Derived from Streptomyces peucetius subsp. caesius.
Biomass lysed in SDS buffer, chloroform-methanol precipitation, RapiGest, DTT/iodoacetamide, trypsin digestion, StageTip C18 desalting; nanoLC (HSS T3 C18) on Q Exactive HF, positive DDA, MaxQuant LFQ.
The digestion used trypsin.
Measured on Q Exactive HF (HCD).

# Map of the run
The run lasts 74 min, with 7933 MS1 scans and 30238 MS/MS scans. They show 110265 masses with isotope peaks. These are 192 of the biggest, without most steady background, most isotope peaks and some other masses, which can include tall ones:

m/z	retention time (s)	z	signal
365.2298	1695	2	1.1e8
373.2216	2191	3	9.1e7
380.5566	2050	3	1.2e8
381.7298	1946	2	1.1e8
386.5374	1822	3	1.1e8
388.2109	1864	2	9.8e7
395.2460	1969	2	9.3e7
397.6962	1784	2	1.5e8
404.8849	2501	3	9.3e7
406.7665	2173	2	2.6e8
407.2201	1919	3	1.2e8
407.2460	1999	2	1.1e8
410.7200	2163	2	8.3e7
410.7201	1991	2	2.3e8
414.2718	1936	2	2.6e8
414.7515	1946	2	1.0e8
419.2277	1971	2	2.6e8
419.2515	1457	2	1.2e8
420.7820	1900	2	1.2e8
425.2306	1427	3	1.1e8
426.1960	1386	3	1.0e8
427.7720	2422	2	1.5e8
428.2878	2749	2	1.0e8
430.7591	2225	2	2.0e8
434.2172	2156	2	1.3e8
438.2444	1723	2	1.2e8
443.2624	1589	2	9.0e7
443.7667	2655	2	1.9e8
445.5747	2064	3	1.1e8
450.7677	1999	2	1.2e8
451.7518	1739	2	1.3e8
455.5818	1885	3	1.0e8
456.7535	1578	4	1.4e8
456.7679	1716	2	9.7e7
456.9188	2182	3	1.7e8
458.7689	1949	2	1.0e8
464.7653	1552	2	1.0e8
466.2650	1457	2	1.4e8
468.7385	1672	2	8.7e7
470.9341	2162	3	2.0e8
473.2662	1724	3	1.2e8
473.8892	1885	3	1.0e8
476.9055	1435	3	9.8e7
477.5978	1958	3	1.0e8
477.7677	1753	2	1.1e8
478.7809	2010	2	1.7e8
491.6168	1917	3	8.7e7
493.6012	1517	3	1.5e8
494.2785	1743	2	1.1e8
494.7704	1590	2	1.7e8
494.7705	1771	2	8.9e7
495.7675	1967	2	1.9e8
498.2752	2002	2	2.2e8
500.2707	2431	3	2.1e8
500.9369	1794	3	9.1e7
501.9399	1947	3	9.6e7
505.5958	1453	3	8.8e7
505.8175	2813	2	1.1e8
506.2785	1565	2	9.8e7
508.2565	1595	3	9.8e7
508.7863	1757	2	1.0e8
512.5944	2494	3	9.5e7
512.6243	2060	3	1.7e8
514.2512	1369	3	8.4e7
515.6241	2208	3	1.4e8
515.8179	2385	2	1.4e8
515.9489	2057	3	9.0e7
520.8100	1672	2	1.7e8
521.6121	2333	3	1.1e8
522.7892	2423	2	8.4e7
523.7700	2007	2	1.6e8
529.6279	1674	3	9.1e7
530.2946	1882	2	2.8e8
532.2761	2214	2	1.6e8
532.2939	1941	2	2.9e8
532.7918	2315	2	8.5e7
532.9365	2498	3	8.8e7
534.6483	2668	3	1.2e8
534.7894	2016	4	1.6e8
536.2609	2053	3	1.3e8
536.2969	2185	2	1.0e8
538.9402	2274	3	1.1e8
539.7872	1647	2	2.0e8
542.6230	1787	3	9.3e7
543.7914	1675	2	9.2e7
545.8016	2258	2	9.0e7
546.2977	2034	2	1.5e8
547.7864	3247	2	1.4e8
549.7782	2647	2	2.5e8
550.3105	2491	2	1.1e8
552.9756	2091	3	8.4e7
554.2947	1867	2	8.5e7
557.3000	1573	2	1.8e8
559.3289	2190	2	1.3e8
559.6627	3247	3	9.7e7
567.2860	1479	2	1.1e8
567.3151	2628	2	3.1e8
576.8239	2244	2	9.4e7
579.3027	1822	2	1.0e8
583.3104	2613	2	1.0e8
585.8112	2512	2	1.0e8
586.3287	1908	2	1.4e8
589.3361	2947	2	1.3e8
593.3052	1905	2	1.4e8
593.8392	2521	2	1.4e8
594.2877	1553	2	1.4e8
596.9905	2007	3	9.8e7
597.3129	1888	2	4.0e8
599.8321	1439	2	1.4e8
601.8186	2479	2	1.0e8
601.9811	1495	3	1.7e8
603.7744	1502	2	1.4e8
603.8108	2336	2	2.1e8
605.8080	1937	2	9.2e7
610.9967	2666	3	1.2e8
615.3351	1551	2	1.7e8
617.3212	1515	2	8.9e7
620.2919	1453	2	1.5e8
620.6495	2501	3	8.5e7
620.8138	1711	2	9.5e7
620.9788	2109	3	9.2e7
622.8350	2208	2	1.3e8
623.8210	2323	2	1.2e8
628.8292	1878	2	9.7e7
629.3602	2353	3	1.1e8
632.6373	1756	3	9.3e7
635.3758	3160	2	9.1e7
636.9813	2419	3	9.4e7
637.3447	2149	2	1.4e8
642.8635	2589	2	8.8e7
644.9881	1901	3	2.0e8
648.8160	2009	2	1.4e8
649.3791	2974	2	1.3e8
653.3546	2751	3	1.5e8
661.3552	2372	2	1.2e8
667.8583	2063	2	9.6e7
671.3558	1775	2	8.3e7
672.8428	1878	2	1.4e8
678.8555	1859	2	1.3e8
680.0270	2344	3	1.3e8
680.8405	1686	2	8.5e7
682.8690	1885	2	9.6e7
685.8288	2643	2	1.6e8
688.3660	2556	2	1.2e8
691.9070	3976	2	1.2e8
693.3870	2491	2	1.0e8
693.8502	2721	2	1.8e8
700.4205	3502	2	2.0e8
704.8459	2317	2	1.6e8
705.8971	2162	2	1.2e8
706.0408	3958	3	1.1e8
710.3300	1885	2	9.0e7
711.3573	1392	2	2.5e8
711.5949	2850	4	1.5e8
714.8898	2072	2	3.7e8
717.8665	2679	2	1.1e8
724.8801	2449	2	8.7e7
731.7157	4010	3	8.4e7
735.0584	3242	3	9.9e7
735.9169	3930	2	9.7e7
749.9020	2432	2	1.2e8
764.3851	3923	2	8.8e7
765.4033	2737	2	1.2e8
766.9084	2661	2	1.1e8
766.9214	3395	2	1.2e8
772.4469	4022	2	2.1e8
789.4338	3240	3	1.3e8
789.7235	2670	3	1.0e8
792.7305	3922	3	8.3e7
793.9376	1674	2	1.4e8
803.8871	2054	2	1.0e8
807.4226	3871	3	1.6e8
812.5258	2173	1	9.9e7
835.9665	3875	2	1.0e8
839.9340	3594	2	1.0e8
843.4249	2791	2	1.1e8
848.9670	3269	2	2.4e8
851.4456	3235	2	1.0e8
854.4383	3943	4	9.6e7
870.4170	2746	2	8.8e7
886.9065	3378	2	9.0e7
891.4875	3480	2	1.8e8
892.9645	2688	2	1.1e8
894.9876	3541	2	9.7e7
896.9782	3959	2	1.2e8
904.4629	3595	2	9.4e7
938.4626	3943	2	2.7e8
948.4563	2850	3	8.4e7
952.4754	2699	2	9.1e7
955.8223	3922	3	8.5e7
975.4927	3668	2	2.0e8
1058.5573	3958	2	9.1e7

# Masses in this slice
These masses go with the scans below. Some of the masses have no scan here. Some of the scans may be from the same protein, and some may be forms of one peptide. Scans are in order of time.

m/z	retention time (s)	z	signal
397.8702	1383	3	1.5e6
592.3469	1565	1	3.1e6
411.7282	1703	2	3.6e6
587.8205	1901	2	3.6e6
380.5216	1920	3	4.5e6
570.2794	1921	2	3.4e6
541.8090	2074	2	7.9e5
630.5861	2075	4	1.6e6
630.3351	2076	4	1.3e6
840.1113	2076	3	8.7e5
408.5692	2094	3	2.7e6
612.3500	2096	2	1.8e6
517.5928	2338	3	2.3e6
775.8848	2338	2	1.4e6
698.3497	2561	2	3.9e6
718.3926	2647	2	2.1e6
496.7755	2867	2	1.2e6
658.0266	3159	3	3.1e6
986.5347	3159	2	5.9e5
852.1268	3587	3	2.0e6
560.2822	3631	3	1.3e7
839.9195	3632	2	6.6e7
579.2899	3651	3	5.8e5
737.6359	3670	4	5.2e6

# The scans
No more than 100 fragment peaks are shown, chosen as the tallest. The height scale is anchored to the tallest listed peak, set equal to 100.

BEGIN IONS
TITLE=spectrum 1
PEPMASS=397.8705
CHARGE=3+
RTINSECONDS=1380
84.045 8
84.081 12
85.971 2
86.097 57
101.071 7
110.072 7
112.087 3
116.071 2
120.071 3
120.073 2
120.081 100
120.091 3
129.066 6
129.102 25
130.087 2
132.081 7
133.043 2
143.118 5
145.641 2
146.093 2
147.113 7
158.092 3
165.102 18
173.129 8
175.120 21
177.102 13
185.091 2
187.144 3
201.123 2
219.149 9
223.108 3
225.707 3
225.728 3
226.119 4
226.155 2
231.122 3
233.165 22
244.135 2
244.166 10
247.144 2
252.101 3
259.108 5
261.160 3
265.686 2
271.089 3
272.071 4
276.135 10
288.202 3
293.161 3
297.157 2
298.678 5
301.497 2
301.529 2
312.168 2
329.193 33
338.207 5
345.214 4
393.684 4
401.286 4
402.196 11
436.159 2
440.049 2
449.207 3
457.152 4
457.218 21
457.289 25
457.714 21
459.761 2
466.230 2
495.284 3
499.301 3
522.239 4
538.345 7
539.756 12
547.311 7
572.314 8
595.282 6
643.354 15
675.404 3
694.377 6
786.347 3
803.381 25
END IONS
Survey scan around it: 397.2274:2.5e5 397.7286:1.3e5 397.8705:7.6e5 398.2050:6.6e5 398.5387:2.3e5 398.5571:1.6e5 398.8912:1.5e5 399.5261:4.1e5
Annotated peaks: imm. F (120.08) | imm. L/I (86.10) | y(3) (329.19) | y(7) (803.38) | y(4) (457.29) | a(2) (233.17) | y(8)-H2O^2+ (457.22) | y(8)-NH3^2+ (457.71) | y(1) (175.12) | y(3)^2+ (165.10) | y(6) (643.35) | y(9)^2+ (539.76) | imm. K-NH3 (84.08) | y(7)^2+ (402.20) | internal-FQ (276.14) | imm. Q-NH3 (84.05) | y(5) (572.31) | imm. Q (101.07) | y(7)-NH3^2+ (393.68) | y(7)-NH3 (786.35) | b(2) (261.16) | imm. R-NH3 (112.09) | y(1)-NH3 (158.09) | y(8)^2+ (466.23) | y(3)-NH3 (312.17) | imm. C(cam) (133.04) | internal-KP (226.16)
First choice: LFQC[+57.0215]ADKPGR
P(correct): 99%

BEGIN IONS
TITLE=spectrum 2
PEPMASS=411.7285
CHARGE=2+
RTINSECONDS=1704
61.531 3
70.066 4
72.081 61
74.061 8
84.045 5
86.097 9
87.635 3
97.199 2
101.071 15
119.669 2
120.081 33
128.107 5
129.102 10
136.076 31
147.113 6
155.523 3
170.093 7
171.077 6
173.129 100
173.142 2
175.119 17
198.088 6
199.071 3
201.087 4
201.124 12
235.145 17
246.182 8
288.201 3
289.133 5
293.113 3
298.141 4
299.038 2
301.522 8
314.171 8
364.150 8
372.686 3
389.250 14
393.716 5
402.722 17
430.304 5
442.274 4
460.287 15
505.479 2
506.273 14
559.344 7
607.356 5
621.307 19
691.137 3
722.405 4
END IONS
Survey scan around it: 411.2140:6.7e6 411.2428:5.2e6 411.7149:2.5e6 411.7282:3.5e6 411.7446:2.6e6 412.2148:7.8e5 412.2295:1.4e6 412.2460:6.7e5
Annotated peaks: imm. F (120.08) | y(1) (175.12) | p-H2O^2+ (402.72) | a(1) (101.07) | y(4) (460.29) | y(3) (389.25) | imm. L/I (86.10) | imm. T (74.06) | b(2)-H2O (198.09) | imm. Q-NH3 (84.05) | y(5) (607.36) | y(4)-H2O (442.27) | b(2)-NH3 (199.07) | y(2) (288.20)
First choice: QSFATIR
P(correct): 99%

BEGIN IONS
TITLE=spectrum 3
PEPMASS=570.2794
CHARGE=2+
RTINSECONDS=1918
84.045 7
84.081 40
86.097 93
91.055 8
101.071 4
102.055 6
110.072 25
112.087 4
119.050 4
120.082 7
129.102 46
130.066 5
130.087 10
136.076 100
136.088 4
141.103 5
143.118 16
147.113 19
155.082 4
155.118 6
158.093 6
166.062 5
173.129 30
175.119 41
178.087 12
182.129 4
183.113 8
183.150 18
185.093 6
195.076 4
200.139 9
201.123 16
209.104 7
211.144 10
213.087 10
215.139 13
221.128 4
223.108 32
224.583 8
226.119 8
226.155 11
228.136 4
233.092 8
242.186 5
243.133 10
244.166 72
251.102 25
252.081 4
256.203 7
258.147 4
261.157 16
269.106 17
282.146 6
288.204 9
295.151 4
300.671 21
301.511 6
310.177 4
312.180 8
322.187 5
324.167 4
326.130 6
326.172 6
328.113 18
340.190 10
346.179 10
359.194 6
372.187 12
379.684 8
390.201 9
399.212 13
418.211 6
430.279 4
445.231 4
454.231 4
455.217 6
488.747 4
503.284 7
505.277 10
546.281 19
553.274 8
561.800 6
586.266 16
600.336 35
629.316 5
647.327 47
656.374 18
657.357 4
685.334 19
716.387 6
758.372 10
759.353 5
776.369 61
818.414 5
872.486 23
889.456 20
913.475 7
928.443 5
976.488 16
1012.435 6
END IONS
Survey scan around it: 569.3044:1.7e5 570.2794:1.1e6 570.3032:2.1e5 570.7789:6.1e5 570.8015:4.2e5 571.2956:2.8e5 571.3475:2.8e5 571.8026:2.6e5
Annotated peaks: imm. Y (136.08) | imm. L/I (86.10) | y(6) (776.37) | y(5) (647.33) | y(1) (175.12) | a(2) (223.11) | internal-SL-CO (173.13) | b(2) (251.10) | imm. H (110.07) | y(7) (889.46) | y(4) (546.28) | internal-SL (201.12) | y(8) (976.49) | internal-LE-CO (215.14) | y(3) (399.21) | b(3)-H2O (346.18) | internal-LE (243.13) | b(2)-H2O (233.09) | y(6)-H2O^2+ (379.68) | y(2) (312.18) | internal-SL-H2O (183.11) | imm. F (120.08) | imm. E-H2O (84.05) | y(1)-NH3 (158.09) | imm. E (102.06) | y(6)-NH3 (759.35) | y(5)-H2O (629.32) | imm. R-NH3 (112.09) | y(8)^2+ (488.75) | y(2)-NH3 (295.15) | y(5)^2+ (324.17) | y(7)^2+ (445.23)
First choice: YSLETFSHR
P(correct): 50%
Alternative assignments: YSIETFSHR (confidence 50%)
These differ only by I and L, which have the same mass.

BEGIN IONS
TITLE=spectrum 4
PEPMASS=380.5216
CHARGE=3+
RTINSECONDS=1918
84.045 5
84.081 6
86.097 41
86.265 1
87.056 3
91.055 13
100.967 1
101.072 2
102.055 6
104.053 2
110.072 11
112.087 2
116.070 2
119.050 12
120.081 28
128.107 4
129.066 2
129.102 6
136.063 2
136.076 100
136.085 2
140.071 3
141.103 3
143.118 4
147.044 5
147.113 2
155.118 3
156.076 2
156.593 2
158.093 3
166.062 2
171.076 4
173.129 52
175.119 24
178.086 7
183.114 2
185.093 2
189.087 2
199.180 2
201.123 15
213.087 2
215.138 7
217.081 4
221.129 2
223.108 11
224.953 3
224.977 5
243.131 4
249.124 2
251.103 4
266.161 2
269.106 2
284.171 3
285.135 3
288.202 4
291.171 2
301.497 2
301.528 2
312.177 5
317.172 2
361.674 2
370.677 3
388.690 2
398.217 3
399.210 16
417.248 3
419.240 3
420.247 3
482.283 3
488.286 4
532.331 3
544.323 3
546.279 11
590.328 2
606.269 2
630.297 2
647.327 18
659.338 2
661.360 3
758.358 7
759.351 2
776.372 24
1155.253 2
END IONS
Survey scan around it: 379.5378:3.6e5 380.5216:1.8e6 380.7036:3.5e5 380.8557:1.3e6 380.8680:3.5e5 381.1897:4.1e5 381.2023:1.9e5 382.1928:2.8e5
Annotated peaks: imm. Y (136.08) | internal-SL-CO (173.13) | imm. L/I (86.10) | imm. F (120.08) | y(1) (175.12) | y(6) (776.37) | y(5) (647.33) | y(3) (399.21) | internal-SL (201.12) | y(4) (546.28) | a(2) (223.11) | imm. H (110.07) | y(6)-H2O (758.36) | imm. E (102.06) | imm. E-H2O (84.05) | y(2) (312.18) | b(2) (251.10) | y(1)-NH3 (158.09) | y(6)-NH3 (759.35) | internal-TF-CO (221.13) | y(5)-NH3 (630.30) | imm. R-NH3 (112.09) | y(6)^2+ (388.69) | y(2)^2+ (156.59) | internal-TF (249.12) | internal-SL-H2O (183.11)
First choice: YSLETFSHR
P(correct): 50%
Alternative assignments: YSIETFSHR (confidence 50%)
These differ only by I and L, which have the same mass.

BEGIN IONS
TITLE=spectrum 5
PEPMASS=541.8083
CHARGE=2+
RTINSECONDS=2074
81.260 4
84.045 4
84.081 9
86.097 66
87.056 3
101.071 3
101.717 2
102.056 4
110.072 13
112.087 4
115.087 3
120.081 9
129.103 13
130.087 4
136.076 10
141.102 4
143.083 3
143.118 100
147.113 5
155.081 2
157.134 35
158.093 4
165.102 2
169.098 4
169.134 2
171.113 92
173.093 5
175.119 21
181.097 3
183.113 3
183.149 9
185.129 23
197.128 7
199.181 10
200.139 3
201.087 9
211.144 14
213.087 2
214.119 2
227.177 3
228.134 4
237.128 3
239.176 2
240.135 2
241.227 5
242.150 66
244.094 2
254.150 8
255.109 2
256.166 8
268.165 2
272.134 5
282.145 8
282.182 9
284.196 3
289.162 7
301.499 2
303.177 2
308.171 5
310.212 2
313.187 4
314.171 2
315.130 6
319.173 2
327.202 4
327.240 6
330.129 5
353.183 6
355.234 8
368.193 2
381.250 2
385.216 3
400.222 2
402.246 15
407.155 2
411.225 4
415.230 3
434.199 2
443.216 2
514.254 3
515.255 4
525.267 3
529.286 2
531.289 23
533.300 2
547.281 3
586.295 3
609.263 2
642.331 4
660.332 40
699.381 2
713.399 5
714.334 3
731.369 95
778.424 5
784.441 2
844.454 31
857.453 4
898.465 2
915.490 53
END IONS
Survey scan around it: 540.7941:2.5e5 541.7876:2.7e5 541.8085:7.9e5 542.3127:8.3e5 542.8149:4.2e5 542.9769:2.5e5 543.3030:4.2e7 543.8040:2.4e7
Annotated peaks: no assignments
First choice: none found

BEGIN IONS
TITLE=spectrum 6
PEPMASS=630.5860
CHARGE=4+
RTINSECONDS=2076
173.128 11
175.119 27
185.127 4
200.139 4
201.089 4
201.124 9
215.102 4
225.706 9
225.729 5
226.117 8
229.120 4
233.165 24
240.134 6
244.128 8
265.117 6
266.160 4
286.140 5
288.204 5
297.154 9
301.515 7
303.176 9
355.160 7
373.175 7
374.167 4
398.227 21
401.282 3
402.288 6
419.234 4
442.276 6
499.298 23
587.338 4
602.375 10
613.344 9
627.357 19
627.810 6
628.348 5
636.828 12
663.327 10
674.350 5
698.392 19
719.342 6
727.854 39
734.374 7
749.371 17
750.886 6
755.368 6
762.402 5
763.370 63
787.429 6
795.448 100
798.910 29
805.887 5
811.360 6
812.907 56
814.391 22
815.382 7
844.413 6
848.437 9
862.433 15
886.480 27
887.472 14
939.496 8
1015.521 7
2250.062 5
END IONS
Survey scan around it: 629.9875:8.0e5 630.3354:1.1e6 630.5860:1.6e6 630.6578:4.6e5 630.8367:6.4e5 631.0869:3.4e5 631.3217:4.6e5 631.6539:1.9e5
Annotated peaks: y(8) (795.45) | b(14)^2+ (763.37) | b(15)^2+ (812.91) | b(13)^2+ (727.85) | y(1) (175.12) | y(5) (499.30) | y(8)^2+ (398.23) | y(6) (627.36) | y(7) (698.39) | b(16)^2+ (862.43) | internal-SL-CO (173.13) | b(12)^2+ (663.33) | internal-PAQ (297.15) | internal-SL (201.12) | internal-PQ (226.12) | b(11)^2+ (627.81) | y(4) (442.28) | b(7) (811.36) | b(13)-NH3^2+ (719.34) | internal-LA (185.13)
First choice: RPQGEQDRSSLAEAVVPAQGPVAR at M+1
P(correct): 99%

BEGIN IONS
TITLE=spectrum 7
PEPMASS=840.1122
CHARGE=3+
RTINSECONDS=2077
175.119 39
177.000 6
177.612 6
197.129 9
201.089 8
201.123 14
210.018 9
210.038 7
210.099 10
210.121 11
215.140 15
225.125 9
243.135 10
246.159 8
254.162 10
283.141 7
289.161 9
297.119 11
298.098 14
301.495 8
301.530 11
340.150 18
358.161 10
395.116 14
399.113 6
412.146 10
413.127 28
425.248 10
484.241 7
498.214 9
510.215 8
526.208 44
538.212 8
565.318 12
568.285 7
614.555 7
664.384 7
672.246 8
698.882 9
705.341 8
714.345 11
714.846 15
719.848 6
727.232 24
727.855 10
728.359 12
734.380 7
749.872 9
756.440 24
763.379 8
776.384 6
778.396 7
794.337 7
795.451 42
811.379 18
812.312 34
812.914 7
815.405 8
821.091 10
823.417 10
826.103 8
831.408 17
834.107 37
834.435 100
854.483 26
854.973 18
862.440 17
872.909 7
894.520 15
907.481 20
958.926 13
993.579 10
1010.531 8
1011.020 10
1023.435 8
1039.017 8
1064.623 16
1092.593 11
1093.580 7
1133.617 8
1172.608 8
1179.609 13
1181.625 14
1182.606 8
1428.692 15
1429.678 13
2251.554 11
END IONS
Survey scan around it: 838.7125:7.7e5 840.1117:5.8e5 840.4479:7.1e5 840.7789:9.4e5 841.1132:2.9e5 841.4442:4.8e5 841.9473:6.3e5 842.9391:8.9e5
Annotated peaks: p-NH3^3+ (834.44) | y(8) (795.45) | y(1) (175.12) | p-H2O^3+ (834.11) | y(17)^2+ (854.48) | b(7) (811.38) | b(16)^2+ (862.44) | y(11) (1064.62) | y(9) (894.52) | y(23)^2+ (1181.63) | b(13)^2+ iso1 (728.36) | y(4)-NH3 (425.25) | b(13)^2+ (727.86) | b(2) (254.16) | y(10) (993.58) | b(19)^2+ (1010.53) | y(2) (246.16) | b(23)^2+ (1172.61) | b(20)^2+ (1039.02) | b(14)^2+ (763.38) | b(15)^2+ (812.91) | b(5) (568.29) | b(8)^2+ (484.24) | b(7)-NH3 (794.34) | internal-PQG (283.14)
First choice: RPQGEQDRSSLAEAVVPAQGPVAR
P(correct): 99%

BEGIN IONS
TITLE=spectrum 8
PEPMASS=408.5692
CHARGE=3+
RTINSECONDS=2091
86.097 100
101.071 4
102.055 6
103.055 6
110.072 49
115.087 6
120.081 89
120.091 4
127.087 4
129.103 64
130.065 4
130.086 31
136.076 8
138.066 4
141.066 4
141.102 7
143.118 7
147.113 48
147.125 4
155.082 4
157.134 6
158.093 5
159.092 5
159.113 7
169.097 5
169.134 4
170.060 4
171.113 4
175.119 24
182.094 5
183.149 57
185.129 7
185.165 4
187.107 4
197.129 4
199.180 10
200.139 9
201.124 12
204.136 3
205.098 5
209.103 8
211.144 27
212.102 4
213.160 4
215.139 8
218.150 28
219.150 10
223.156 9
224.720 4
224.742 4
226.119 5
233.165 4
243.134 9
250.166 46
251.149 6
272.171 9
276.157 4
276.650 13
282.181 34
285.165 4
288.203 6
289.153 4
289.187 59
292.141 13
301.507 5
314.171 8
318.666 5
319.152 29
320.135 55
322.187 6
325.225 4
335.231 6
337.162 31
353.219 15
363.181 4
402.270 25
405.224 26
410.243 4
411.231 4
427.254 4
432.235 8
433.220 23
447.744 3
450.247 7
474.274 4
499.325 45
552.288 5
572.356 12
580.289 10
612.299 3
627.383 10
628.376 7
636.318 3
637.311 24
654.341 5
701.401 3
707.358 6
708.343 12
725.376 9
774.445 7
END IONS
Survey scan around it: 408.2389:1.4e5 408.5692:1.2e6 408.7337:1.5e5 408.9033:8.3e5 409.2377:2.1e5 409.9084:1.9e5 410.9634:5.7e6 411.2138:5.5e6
Annotated peaks: imm. L/I (86.10) | imm. F (120.08) | y(1)-H2O (129.10) | y(3) (289.19) | internal-PI-CO (183.15) | b(3)-NH3 (320.14) | imm. H (110.07) | y(1) (147.11) | y(5)^2+ (250.17) | y(5) (499.33) | internal-API (282.18) | b(3) (337.16) | y(1)-NH3 (130.09) | b(3)-H2O (319.15) | y(2) (218.15) | internal-PI (211.14) | y(4) (402.27) | b(6)-NH3 (637.31) | b(4)-NH3 (433.22) | internal-APIA (353.22) | y(2)-NH3 (201.12) | b(7)-NH3 (708.34) | y(7) (627.38) | b(5)-NH3 (580.29) | internal-HI-CO (223.16) | y(2)-H2O (200.14) | b(7) (725.38) | b(4)-H2O (432.24) | internal-AH (209.10) | y(8) (774.45) | internal-IA (185.13) | b(4) (450.25) | internal-AP-CO (141.10) | internal-IA-CO (157.13) | b(7)-H2O (707.36) | internal-AHI (322.19) | internal-HI (251.15) | b(6) (654.34) | internal-FG (205.10) | internal-GAP (226.12) | b(6)-H2O^2+ (318.67) | internal-AP (169.10) | b(2)-H2O (182.09) | a(1) (101.07) | b(6)-H2O (636.32)
First choice: QAHIFGAPIAAK
P(correct): 99%

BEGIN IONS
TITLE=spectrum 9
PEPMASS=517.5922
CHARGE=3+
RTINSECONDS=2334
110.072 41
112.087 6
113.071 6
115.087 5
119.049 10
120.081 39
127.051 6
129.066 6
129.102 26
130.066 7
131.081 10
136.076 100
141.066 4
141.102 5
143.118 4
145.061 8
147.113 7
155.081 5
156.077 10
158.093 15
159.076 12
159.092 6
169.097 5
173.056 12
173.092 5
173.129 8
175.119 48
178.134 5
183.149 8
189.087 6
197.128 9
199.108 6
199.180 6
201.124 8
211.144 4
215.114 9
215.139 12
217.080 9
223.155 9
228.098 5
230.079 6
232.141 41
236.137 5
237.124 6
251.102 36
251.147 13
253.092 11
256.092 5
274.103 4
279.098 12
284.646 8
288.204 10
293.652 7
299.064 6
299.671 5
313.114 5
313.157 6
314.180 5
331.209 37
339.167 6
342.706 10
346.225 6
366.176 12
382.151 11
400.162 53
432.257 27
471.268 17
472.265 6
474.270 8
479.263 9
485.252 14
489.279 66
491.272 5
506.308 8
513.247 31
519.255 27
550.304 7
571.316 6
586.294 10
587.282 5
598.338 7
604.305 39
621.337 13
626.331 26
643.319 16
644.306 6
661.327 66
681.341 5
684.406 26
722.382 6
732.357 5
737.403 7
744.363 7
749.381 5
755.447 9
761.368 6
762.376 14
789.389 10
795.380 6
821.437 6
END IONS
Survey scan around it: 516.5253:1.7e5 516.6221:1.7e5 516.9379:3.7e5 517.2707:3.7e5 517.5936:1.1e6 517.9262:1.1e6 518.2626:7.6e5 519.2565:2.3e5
Annotated peaks: imm. Y (136.08) | y(7) (661.33) | y(5) (489.28) | b(3) (400.16) | y(1) (175.12) | y(2) (232.14) | imm. H (110.07) | y(6) (604.31) | imm. F (120.08) | y(3) (331.21) | b(4) (513.25) | y(4) (432.26) | b(5) (626.33) | y(5)-H2O (471.27) | y(7)-H2O (643.32) | y(1)-NH3 (158.09) | a(4) (485.25) | y(8) (762.38) | internal-GN[+0.9840] (173.06) | internal-DHI (366.18) | internal-TG (159.08) | internal-DH (253.09) | b(3)-H2O (382.15) | y(6)-H2O (586.29) | internal-TG-CO (131.08) | b(6) (789.39) | y(2)-NH3 (215.11) | internal-DHIL (479.26) | internal-TV-CO (173.13) | internal-TV (201.12) | internal-GN[+0.9840]-CO (145.06) | y(6)-H2O^2+ (293.65) | a(5) (598.34) | y(8)-H2O (744.36) | y(7)-NH3 (644.31) | internal-GN[+0.9840]G (230.08) | imm. R-NH3 (112.09) | internal-TGN[+0.9840]-H2O (256.09) | y(6)-NH3 (587.28) | y(5)-H2O^2+ (236.14) | y(3)-NH3 (314.18) | internal-TGN[+0.9840] (274.10) | internal-TG-H2O (141.07)
First choice: FDHILYTGN[+0.9840]GTVGR
P(correct): 99%

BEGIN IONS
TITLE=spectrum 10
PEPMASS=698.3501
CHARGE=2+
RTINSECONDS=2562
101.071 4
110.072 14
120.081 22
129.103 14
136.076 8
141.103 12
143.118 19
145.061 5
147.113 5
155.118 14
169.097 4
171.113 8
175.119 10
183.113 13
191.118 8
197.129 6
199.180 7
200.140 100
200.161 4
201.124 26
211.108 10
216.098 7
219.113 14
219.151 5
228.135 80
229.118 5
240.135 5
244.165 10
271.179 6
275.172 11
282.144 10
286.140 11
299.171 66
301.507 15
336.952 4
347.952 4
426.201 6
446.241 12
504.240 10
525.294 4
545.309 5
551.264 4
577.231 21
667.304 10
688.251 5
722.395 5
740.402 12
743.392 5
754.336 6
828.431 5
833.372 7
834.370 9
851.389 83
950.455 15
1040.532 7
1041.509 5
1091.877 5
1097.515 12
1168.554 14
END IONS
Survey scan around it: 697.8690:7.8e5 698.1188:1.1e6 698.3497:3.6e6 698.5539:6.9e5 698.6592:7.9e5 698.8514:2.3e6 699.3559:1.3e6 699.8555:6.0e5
Annotated peaks: a(2) (200.14) | y(8) (851.39) | b(2) (228.14) | b(3) (299.17) | y(2)-NH3 (201.12) | imm. F (120.08) | y(9) (950.46) | y(1)-H2O (129.10) | internal-AF (219.11) | y(11) (1168.55) | b(4) (446.24) | y(10) (1097.52) | y(3) (275.17) | b(2)-NH3 (211.11) | y(5) (504.24) | b(3)-NH3 (282.14) | y(6) (667.30) | y(8)-NH3 (834.37) | imm. Y (136.08) | internal-AF-CO (191.12) | y(8)-H2O (833.37) | y(7) (754.34) | internal-VP (197.13) | y(8)^2+ (426.20) | a(3) (271.18) | y(1) (147.11) | b(5) (545.31)
First choice: NIAFVPSYNDGAK
P(correct): 99%

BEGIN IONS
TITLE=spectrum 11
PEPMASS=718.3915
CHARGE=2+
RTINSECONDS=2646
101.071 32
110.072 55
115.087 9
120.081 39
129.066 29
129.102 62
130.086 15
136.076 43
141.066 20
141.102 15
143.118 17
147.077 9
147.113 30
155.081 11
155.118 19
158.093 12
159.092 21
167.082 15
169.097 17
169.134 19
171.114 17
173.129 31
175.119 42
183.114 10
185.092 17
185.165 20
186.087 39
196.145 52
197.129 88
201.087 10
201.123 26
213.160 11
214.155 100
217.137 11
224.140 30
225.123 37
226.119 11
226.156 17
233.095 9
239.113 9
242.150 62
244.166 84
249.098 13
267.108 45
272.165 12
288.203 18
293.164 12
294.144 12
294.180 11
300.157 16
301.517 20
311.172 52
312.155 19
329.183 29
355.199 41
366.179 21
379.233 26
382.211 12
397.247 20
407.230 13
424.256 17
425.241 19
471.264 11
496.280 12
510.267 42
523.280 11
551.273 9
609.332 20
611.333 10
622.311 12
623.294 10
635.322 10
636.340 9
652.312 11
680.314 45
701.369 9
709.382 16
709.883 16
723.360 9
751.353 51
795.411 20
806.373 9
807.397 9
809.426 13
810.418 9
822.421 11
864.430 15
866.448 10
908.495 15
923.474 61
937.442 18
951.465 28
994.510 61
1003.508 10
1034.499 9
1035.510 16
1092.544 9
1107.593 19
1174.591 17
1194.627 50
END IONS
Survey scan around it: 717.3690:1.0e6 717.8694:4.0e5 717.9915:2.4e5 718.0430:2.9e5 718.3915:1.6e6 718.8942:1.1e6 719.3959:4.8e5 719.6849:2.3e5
Annotated peaks: a(2) (214.16) | y(2) (244.17) | y(1)-H2O (129.10) | b(2) (242.15) | y(9) (994.51) | y(8) (923.47) | imm. H (110.07) | b(3)-H2O (311.17) | y(11) (1194.63) | internal-HE (267.11) | y(4) (510.27) | y(3)-H2O (355.20) | b(2)-NH3 (225.12) | a(1) (101.07) | internal-LS-CO (173.13) | y(1) (147.11) | b(2)-H2O (224.14) | internal-AG (129.07) | b(3) (329.18) | internal-LS (201.12) | internal-VHE (366.18) | imm. W (159.09) | y(6) (795.41) | y(5) (609.33) | b(4)-NH3 (425.24) | b(3)-NH3 (312.16) | y(10) (1107.59) | y(2)-H2O (226.16) | b(4)-H2O (424.26) | b(11)-H2O (1174.59) | p-NH3^2+ (709.88) | p-H2O^2+ (709.38) | y(1)-NH3 (130.09) | b(9)-H2O (908.50) | internal-HE-H2O (249.10) | b(8)-H2O (809.43) | b(5)-NH3 (496.28) | b(10)-H2O^2+ (523.28) | y(7) (866.45) | internal-LS-H2O (183.11) | b(8)-NH3 (810.42) | internal-HE-CO (239.11)
First choice: QLSIAGAWVHEPK
P(correct): 99%

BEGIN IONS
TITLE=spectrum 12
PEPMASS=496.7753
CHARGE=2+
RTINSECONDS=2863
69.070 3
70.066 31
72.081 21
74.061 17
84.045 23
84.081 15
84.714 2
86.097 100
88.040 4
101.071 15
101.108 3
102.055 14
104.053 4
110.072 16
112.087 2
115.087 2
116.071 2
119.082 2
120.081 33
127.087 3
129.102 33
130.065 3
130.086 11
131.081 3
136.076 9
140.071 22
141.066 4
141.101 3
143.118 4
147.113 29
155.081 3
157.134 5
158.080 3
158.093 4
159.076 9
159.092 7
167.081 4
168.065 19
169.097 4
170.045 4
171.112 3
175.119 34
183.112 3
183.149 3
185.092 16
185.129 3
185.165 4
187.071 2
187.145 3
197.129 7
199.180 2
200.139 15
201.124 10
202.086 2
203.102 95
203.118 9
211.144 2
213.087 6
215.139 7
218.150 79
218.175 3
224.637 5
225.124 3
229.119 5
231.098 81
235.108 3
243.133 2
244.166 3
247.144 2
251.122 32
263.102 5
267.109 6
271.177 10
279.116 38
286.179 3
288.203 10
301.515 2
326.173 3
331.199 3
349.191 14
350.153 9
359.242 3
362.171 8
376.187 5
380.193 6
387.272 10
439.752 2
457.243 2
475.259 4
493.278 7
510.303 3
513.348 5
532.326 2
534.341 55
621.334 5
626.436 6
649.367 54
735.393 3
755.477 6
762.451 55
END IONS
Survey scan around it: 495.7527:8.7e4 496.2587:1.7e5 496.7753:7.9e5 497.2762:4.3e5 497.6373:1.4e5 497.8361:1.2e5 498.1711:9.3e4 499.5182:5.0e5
Annotated peaks: imm. L/I (86.10) | a(2) (203.10) | b(2) (231.10) | y(4) (534.34) | y(6) (762.45) | y(5) (649.37) | y(1) (175.12) | imm. F (120.08) | imm. E-H2O (84.05) | imm. V (72.08) | a(1) (74.06) | imm. E (102.06) | y(3) (387.27) | internal-ID-CO (201.12) | y(2) (288.20) | y(2)-NH3 (271.18) | internal-DFV (362.17) | internal-EI-CO (215.14) | b(2)-H2O (213.09) | internal-DF (263.10) | internal-ID (229.12) | internal-IDF (376.19) | y(1)-NH3 (158.09) | imm. D (88.04) | internal-DF-CO (235.11) | b(3)-H2O (326.17) | internal-EI-H2O (225.12) | imm. R-NH3 (112.09) | internal-EI (243.13) | internal-FV (247.14)
First choice: TEIDFVIR
P(correct): 99%
Probable co-eluting peptide: HEILQLELLRPK, 3+, precursor 496.97. Ions: y(1) (147.11) | y(2) (244.17) | b(2) (267.11) | b(3) (380.19) | b(4) (493.28) | y(4) (513.35) | b(5) (621.33) | y(5) (626.44) | y(6) (755.48)

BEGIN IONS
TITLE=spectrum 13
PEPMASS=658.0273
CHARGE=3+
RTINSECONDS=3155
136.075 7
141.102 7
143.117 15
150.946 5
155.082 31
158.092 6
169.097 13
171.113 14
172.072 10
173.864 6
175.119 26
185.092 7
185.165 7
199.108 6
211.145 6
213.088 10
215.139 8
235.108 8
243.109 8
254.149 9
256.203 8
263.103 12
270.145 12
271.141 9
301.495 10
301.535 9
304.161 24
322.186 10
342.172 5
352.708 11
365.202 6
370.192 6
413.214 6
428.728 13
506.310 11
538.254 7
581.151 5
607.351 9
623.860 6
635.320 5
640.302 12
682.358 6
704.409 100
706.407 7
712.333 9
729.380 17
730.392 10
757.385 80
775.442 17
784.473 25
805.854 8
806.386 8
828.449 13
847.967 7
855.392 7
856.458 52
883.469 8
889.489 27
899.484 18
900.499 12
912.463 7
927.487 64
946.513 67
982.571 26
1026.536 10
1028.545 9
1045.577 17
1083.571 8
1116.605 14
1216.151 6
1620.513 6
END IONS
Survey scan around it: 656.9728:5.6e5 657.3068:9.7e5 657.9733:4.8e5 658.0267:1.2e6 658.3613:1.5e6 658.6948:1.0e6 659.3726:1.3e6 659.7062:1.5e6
Annotated peaks: y(6) (704.41) | b(7) (757.39) | y(9) (946.51) | b(9) (927.49) | b(8) (856.46) | y(8) (889.49) | y(1) (175.12) | b(18)^2+ (899.48) | y(7) (775.44) | y(10) (1045.58) | internal-VA-CO (143.12) | internal-VA (171.11) | y(11) (1116.61) | b(8)^2+ (428.73) | internal-AP (169.10) | b(6)-H2O (640.30) | internal-APT (270.15) | y(4) (506.31) | y(6)^2+ (352.71) | internal-GN (172.07) | y(2) (322.19) | y(5) (607.35) | internal-VGN (271.14) | y(10)-NH3 (1028.55) | b(11) (1083.57) | internal-GNA (243.11) | internal-AP-CO (141.10) | y(1)-NH3 (158.09) | b(7)-H2O^2+ (370.19) | internal-PT (199.11)
First choice: DRLEGSVVAVGNAPTALFR
P(correct): 99%

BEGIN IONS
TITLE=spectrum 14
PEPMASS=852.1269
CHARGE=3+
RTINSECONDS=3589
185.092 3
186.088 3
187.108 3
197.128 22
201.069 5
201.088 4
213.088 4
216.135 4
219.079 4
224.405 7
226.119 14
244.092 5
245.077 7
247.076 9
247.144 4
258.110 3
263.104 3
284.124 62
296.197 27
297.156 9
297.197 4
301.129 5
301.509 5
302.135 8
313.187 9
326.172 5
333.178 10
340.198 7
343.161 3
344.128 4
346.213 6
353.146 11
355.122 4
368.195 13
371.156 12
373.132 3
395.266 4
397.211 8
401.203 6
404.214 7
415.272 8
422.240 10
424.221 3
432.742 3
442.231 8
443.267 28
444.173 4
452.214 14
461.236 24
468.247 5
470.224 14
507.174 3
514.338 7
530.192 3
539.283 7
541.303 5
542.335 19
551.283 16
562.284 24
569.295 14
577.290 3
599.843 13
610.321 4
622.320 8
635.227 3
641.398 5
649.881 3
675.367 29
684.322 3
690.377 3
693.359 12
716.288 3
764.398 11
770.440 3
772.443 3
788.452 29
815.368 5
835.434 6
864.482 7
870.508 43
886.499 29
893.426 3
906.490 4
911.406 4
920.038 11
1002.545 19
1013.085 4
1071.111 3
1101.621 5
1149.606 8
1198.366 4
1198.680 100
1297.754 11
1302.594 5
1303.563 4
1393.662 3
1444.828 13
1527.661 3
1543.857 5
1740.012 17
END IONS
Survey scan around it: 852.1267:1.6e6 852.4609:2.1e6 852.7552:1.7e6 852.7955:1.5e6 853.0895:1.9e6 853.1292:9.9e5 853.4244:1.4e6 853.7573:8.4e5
Annotated peaks: y(11) (1198.68) | internal-DPA (284.12) | y(16)^2+ (870.51) | y(8) (886.50) | internal-PVVF (443.27) | internal-VVP (296.20) | internal-PVVFV (542.34) | y(16) (1740.01) | internal-PADSV (470.22) | internal-PADSVV (569.30) | y(13) (1444.83) | y(11)^2+ (599.84) | internal-PADS (371.16) | y(17)^2+ (920.04) | y(12) (1297.75) | internal-PSK (313.19) | b(2) (247.08) | internal-DSV (302.14) | internal-VVF (346.21) | internal-DSVV (401.20) | y(10) (1101.62) | b(8) (815.37) | y(14) (1543.86) | internal-VVPV (395.27) | b(3) (344.13) | a(2) (219.08) | y(19)^2+ (1013.09) | b(5) (530.19) | y(14)^2+ (772.44) | b(7) (716.29) | y(6) (690.38) | y(5) (577.29)
First choice: MDPADSVVPVVFVPSKPVLTETAR
P(correct): 99%

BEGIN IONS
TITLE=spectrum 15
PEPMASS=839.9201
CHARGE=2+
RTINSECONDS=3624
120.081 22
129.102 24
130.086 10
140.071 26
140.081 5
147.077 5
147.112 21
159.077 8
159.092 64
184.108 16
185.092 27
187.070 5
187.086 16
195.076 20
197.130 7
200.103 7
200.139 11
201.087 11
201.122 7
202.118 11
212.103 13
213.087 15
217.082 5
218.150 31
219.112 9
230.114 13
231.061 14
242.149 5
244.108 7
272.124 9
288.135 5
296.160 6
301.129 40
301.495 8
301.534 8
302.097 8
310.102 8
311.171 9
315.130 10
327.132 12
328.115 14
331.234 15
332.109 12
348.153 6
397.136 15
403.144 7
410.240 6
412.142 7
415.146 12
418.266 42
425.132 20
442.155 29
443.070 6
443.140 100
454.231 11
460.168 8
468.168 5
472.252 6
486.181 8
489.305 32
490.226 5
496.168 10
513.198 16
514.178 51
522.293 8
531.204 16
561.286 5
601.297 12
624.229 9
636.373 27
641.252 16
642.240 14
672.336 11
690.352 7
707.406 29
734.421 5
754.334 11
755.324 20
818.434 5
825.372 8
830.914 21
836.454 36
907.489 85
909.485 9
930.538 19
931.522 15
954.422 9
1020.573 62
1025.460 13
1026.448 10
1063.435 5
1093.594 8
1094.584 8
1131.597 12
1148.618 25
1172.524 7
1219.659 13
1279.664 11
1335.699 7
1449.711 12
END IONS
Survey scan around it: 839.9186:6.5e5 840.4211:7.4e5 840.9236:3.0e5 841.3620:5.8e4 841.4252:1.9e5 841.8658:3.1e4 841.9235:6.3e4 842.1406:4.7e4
Annotated peaks: b(4)-NH3 (443.14) | y(9) (907.49) | y(10) (1020.57) | b(5)-NH3 (514.18) | y(4) (418.27) | y(8) (836.45) | y(5) (489.31) | y(2) (218.15) | b(4)-H2O (442.16) | y(7) (707.41) | y(6) (636.37) | y(11) (1148.62) | y(1)-H2O (129.10) | imm. F (120.08) | y(1) (147.11) | p-H2O^2+ (830.91) | b(7)-NH3 (755.32) | b(6)-H2O (641.25) | b(5)-H2O (513.20) | b(5) (531.20) | b(2)-NH3 (213.09) | y(3) (331.23) | b(3)-NH3 (328.12) | internal-DD (231.06) | b(6)-NH3 (642.24) | b(2)-H2O (212.10) | b(2) (230.11) | y(12) (1219.66) | b(10)-H2O (1025.46) | y(14) (1449.71) | b(3)-H2O (327.13) | internal-TDD (332.11) | y(11)-NH3 (1131.60) | y(2)-H2O (200.14) | a(2) (202.12) | b(7)-H2O (754.33) | internal-AE (201.09) | y(1)-NH3 (130.09) | internal-DAQ (315.13) | b(10)-NH3 (1026.45) | b(9)-H2O (954.42) | internal-AF (219.11) | internal-AEA (272.12) | b(4) (460.17) | internal-AS (159.08) | b(8)-H2O (825.37) | internal-DDA (302.10) | y(2)-NH3 (201.12) | internal-TDDA (403.14) | b(11)-H2O (1172.52) | internal-AQ (200.10) | internal-EAF (348.15) | internal-TD (217.08) | internal-QL (242.15) | internal-DA (187.07) | y(8)-H2O (818.43)
First choice: QTDDAQLAEAFASLAK
P(correct): 99%
Probable co-eluting peptide: GGWVADYPVNVNFIK, 2+, precursor 839.94. Ions: b(3) (301.13) | y(6) (734.42) | y(8) (930.54) | y(11) (1279.66)

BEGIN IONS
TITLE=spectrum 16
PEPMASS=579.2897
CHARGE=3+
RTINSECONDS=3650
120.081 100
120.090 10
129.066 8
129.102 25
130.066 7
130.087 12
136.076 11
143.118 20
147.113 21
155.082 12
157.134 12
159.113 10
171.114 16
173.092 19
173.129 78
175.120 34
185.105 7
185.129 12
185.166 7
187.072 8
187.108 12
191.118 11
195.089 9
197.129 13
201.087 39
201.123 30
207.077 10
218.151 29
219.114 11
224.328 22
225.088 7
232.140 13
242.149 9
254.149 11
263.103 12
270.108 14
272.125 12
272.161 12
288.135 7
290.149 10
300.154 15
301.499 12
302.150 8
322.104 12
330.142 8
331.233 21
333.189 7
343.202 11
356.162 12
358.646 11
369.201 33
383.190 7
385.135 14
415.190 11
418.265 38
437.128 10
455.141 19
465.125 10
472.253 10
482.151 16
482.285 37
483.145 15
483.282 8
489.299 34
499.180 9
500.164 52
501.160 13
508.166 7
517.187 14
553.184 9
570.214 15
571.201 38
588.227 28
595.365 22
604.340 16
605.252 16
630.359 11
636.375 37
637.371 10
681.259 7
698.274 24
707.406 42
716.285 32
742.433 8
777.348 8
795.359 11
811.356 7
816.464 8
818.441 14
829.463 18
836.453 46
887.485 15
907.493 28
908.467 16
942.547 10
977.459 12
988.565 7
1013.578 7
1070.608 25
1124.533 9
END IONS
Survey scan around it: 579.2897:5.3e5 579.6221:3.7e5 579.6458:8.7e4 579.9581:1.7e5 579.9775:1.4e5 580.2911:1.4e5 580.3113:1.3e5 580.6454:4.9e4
Compared with scan 15, the neutral mass is about 57.02 Da heavier. The peaks in common include that scan's y(2), y(3), y(4), y(5), y(6), y(7), y(8) and y(9). Moved by the same mass: that scan's b(4) to 517.19, b(5) to 588.23.
Annotated peaks: imm. F (120.08) | b(4)-NH3 (500.16) | y(8) (836.45) | y(7) (707.41) | b(5)-NH3 (571.20) | y(4) (418.27) | y(6) (636.38) | y(5) (489.30) | b(6) (716.29) | y(2)-NH3 (201.12) | y(2) (218.15) | b(5) (588.23) | y(9) (907.49) | y(1)-H2O (129.10) | b(6)-H2O (698.27) | y(1) (147.11) | y(3) (331.23) | b(5)-H2O (570.21) | b(2)-NH3 (270.11) | b(4) (517.19) | y(8)-H2O (818.44) | b(3)-NH3 (385.14) | y(1)-NH3 (130.09) | internal-AEA (272.13) | internal-ASL (272.16) | internal-ASL-H2O (254.15) | internal-AFA (290.15) | b(4)-H2O (499.18) | b(7)-H2O (811.36)
First choice: [+57.0215]-QTDDAQLAEAFASLAK
P(correct): 50%
Alternative assignments: QTD[+57.0215]DAQLAEAFASLAK (confidence 20%)
These differ only in where the modification sits.

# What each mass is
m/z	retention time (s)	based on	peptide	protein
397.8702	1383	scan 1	LFQC[+57.0215]ADKPGR	Secreted protein (A0ABY6ICZ8)
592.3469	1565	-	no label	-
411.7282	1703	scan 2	QSFATIR	Precorrin-8X methylmutase (A0ABY6IKN1)
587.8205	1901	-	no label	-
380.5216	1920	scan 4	YSLETFSHR (I or L uncertain)	Aldehyde dehydrogenase (A0ABY6IJB9)
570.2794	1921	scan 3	YSLETFSHR (I or L uncertain)	Aldehyde dehydrogenase (A0ABY6IJB9)
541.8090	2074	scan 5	no label	-
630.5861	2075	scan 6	RPQGEQDRSSLAEAVVPAQGPVAR at M+1	-
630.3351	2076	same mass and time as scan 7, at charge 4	RPQGEQDRSSLAEAVVPAQGPVAR	-
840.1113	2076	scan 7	RPQGEQDRSSLAEAVVPAQGPVAR	-
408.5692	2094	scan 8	QAHIFGAPIAAK	-
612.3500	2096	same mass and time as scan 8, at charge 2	QAHIFGAPIAAK	-
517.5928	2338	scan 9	FDHILYTGN[+0.9840]GTVGR	Aldehyde dehydrogenase (A0ABY6IJB9)
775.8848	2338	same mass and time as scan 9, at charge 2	FDHILYTGN[+0.9840]GTVGR	Aldehyde dehydrogenase (A0ABY6IJB9)
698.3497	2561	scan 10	NIAFVPSYNDGAK	Secreted protein (A0ABY6ICZ8)
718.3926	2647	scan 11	QLSIAGAWVHEPK	-
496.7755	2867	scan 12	TEIDFVIR	Aldehyde dehydrogenase (A0ABY6IJB9)
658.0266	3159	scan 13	DRLEGSVVAVGNAPTALFR	Precorrin-8X methylmutase (A0ABY6IKN1)
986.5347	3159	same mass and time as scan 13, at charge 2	DRLEGSVVAVGNAPTALFR	Precorrin-8X methylmutase (A0ABY6IKN1)
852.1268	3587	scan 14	MDPADSVVPVVFVPSKPVLTETAR	-
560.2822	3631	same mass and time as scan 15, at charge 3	QTDDAQLAEAFASLAK	-
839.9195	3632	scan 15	QTDDAQLAEAFASLAK	-
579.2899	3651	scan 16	[+57.0215]-QTDDAQLAEAFASLAK (uncertain)	-
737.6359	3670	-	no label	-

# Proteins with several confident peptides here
- Scans 1 and 10: 2 peptides of Secreted protein (OGH68_27665, A0ABY6ICZ8). These scans cover residues 195-207 and 308-317 of its 391 residues.
- Scans 2 and 13: 2 peptides of Precorrin-8X methylmutase (OGH68_10420, A0ABY6IKN1). These scans cover residues 14-20 and 124-142 of its 208 residues.
- Scans 3, 4, 9 and 12: 3 peptides of Aldehyde dehydrogenase (OGH68_33945, A0ABY6IJB9). These scans cover residues 67-74, 186-199 and 422-430 of its 439 residues.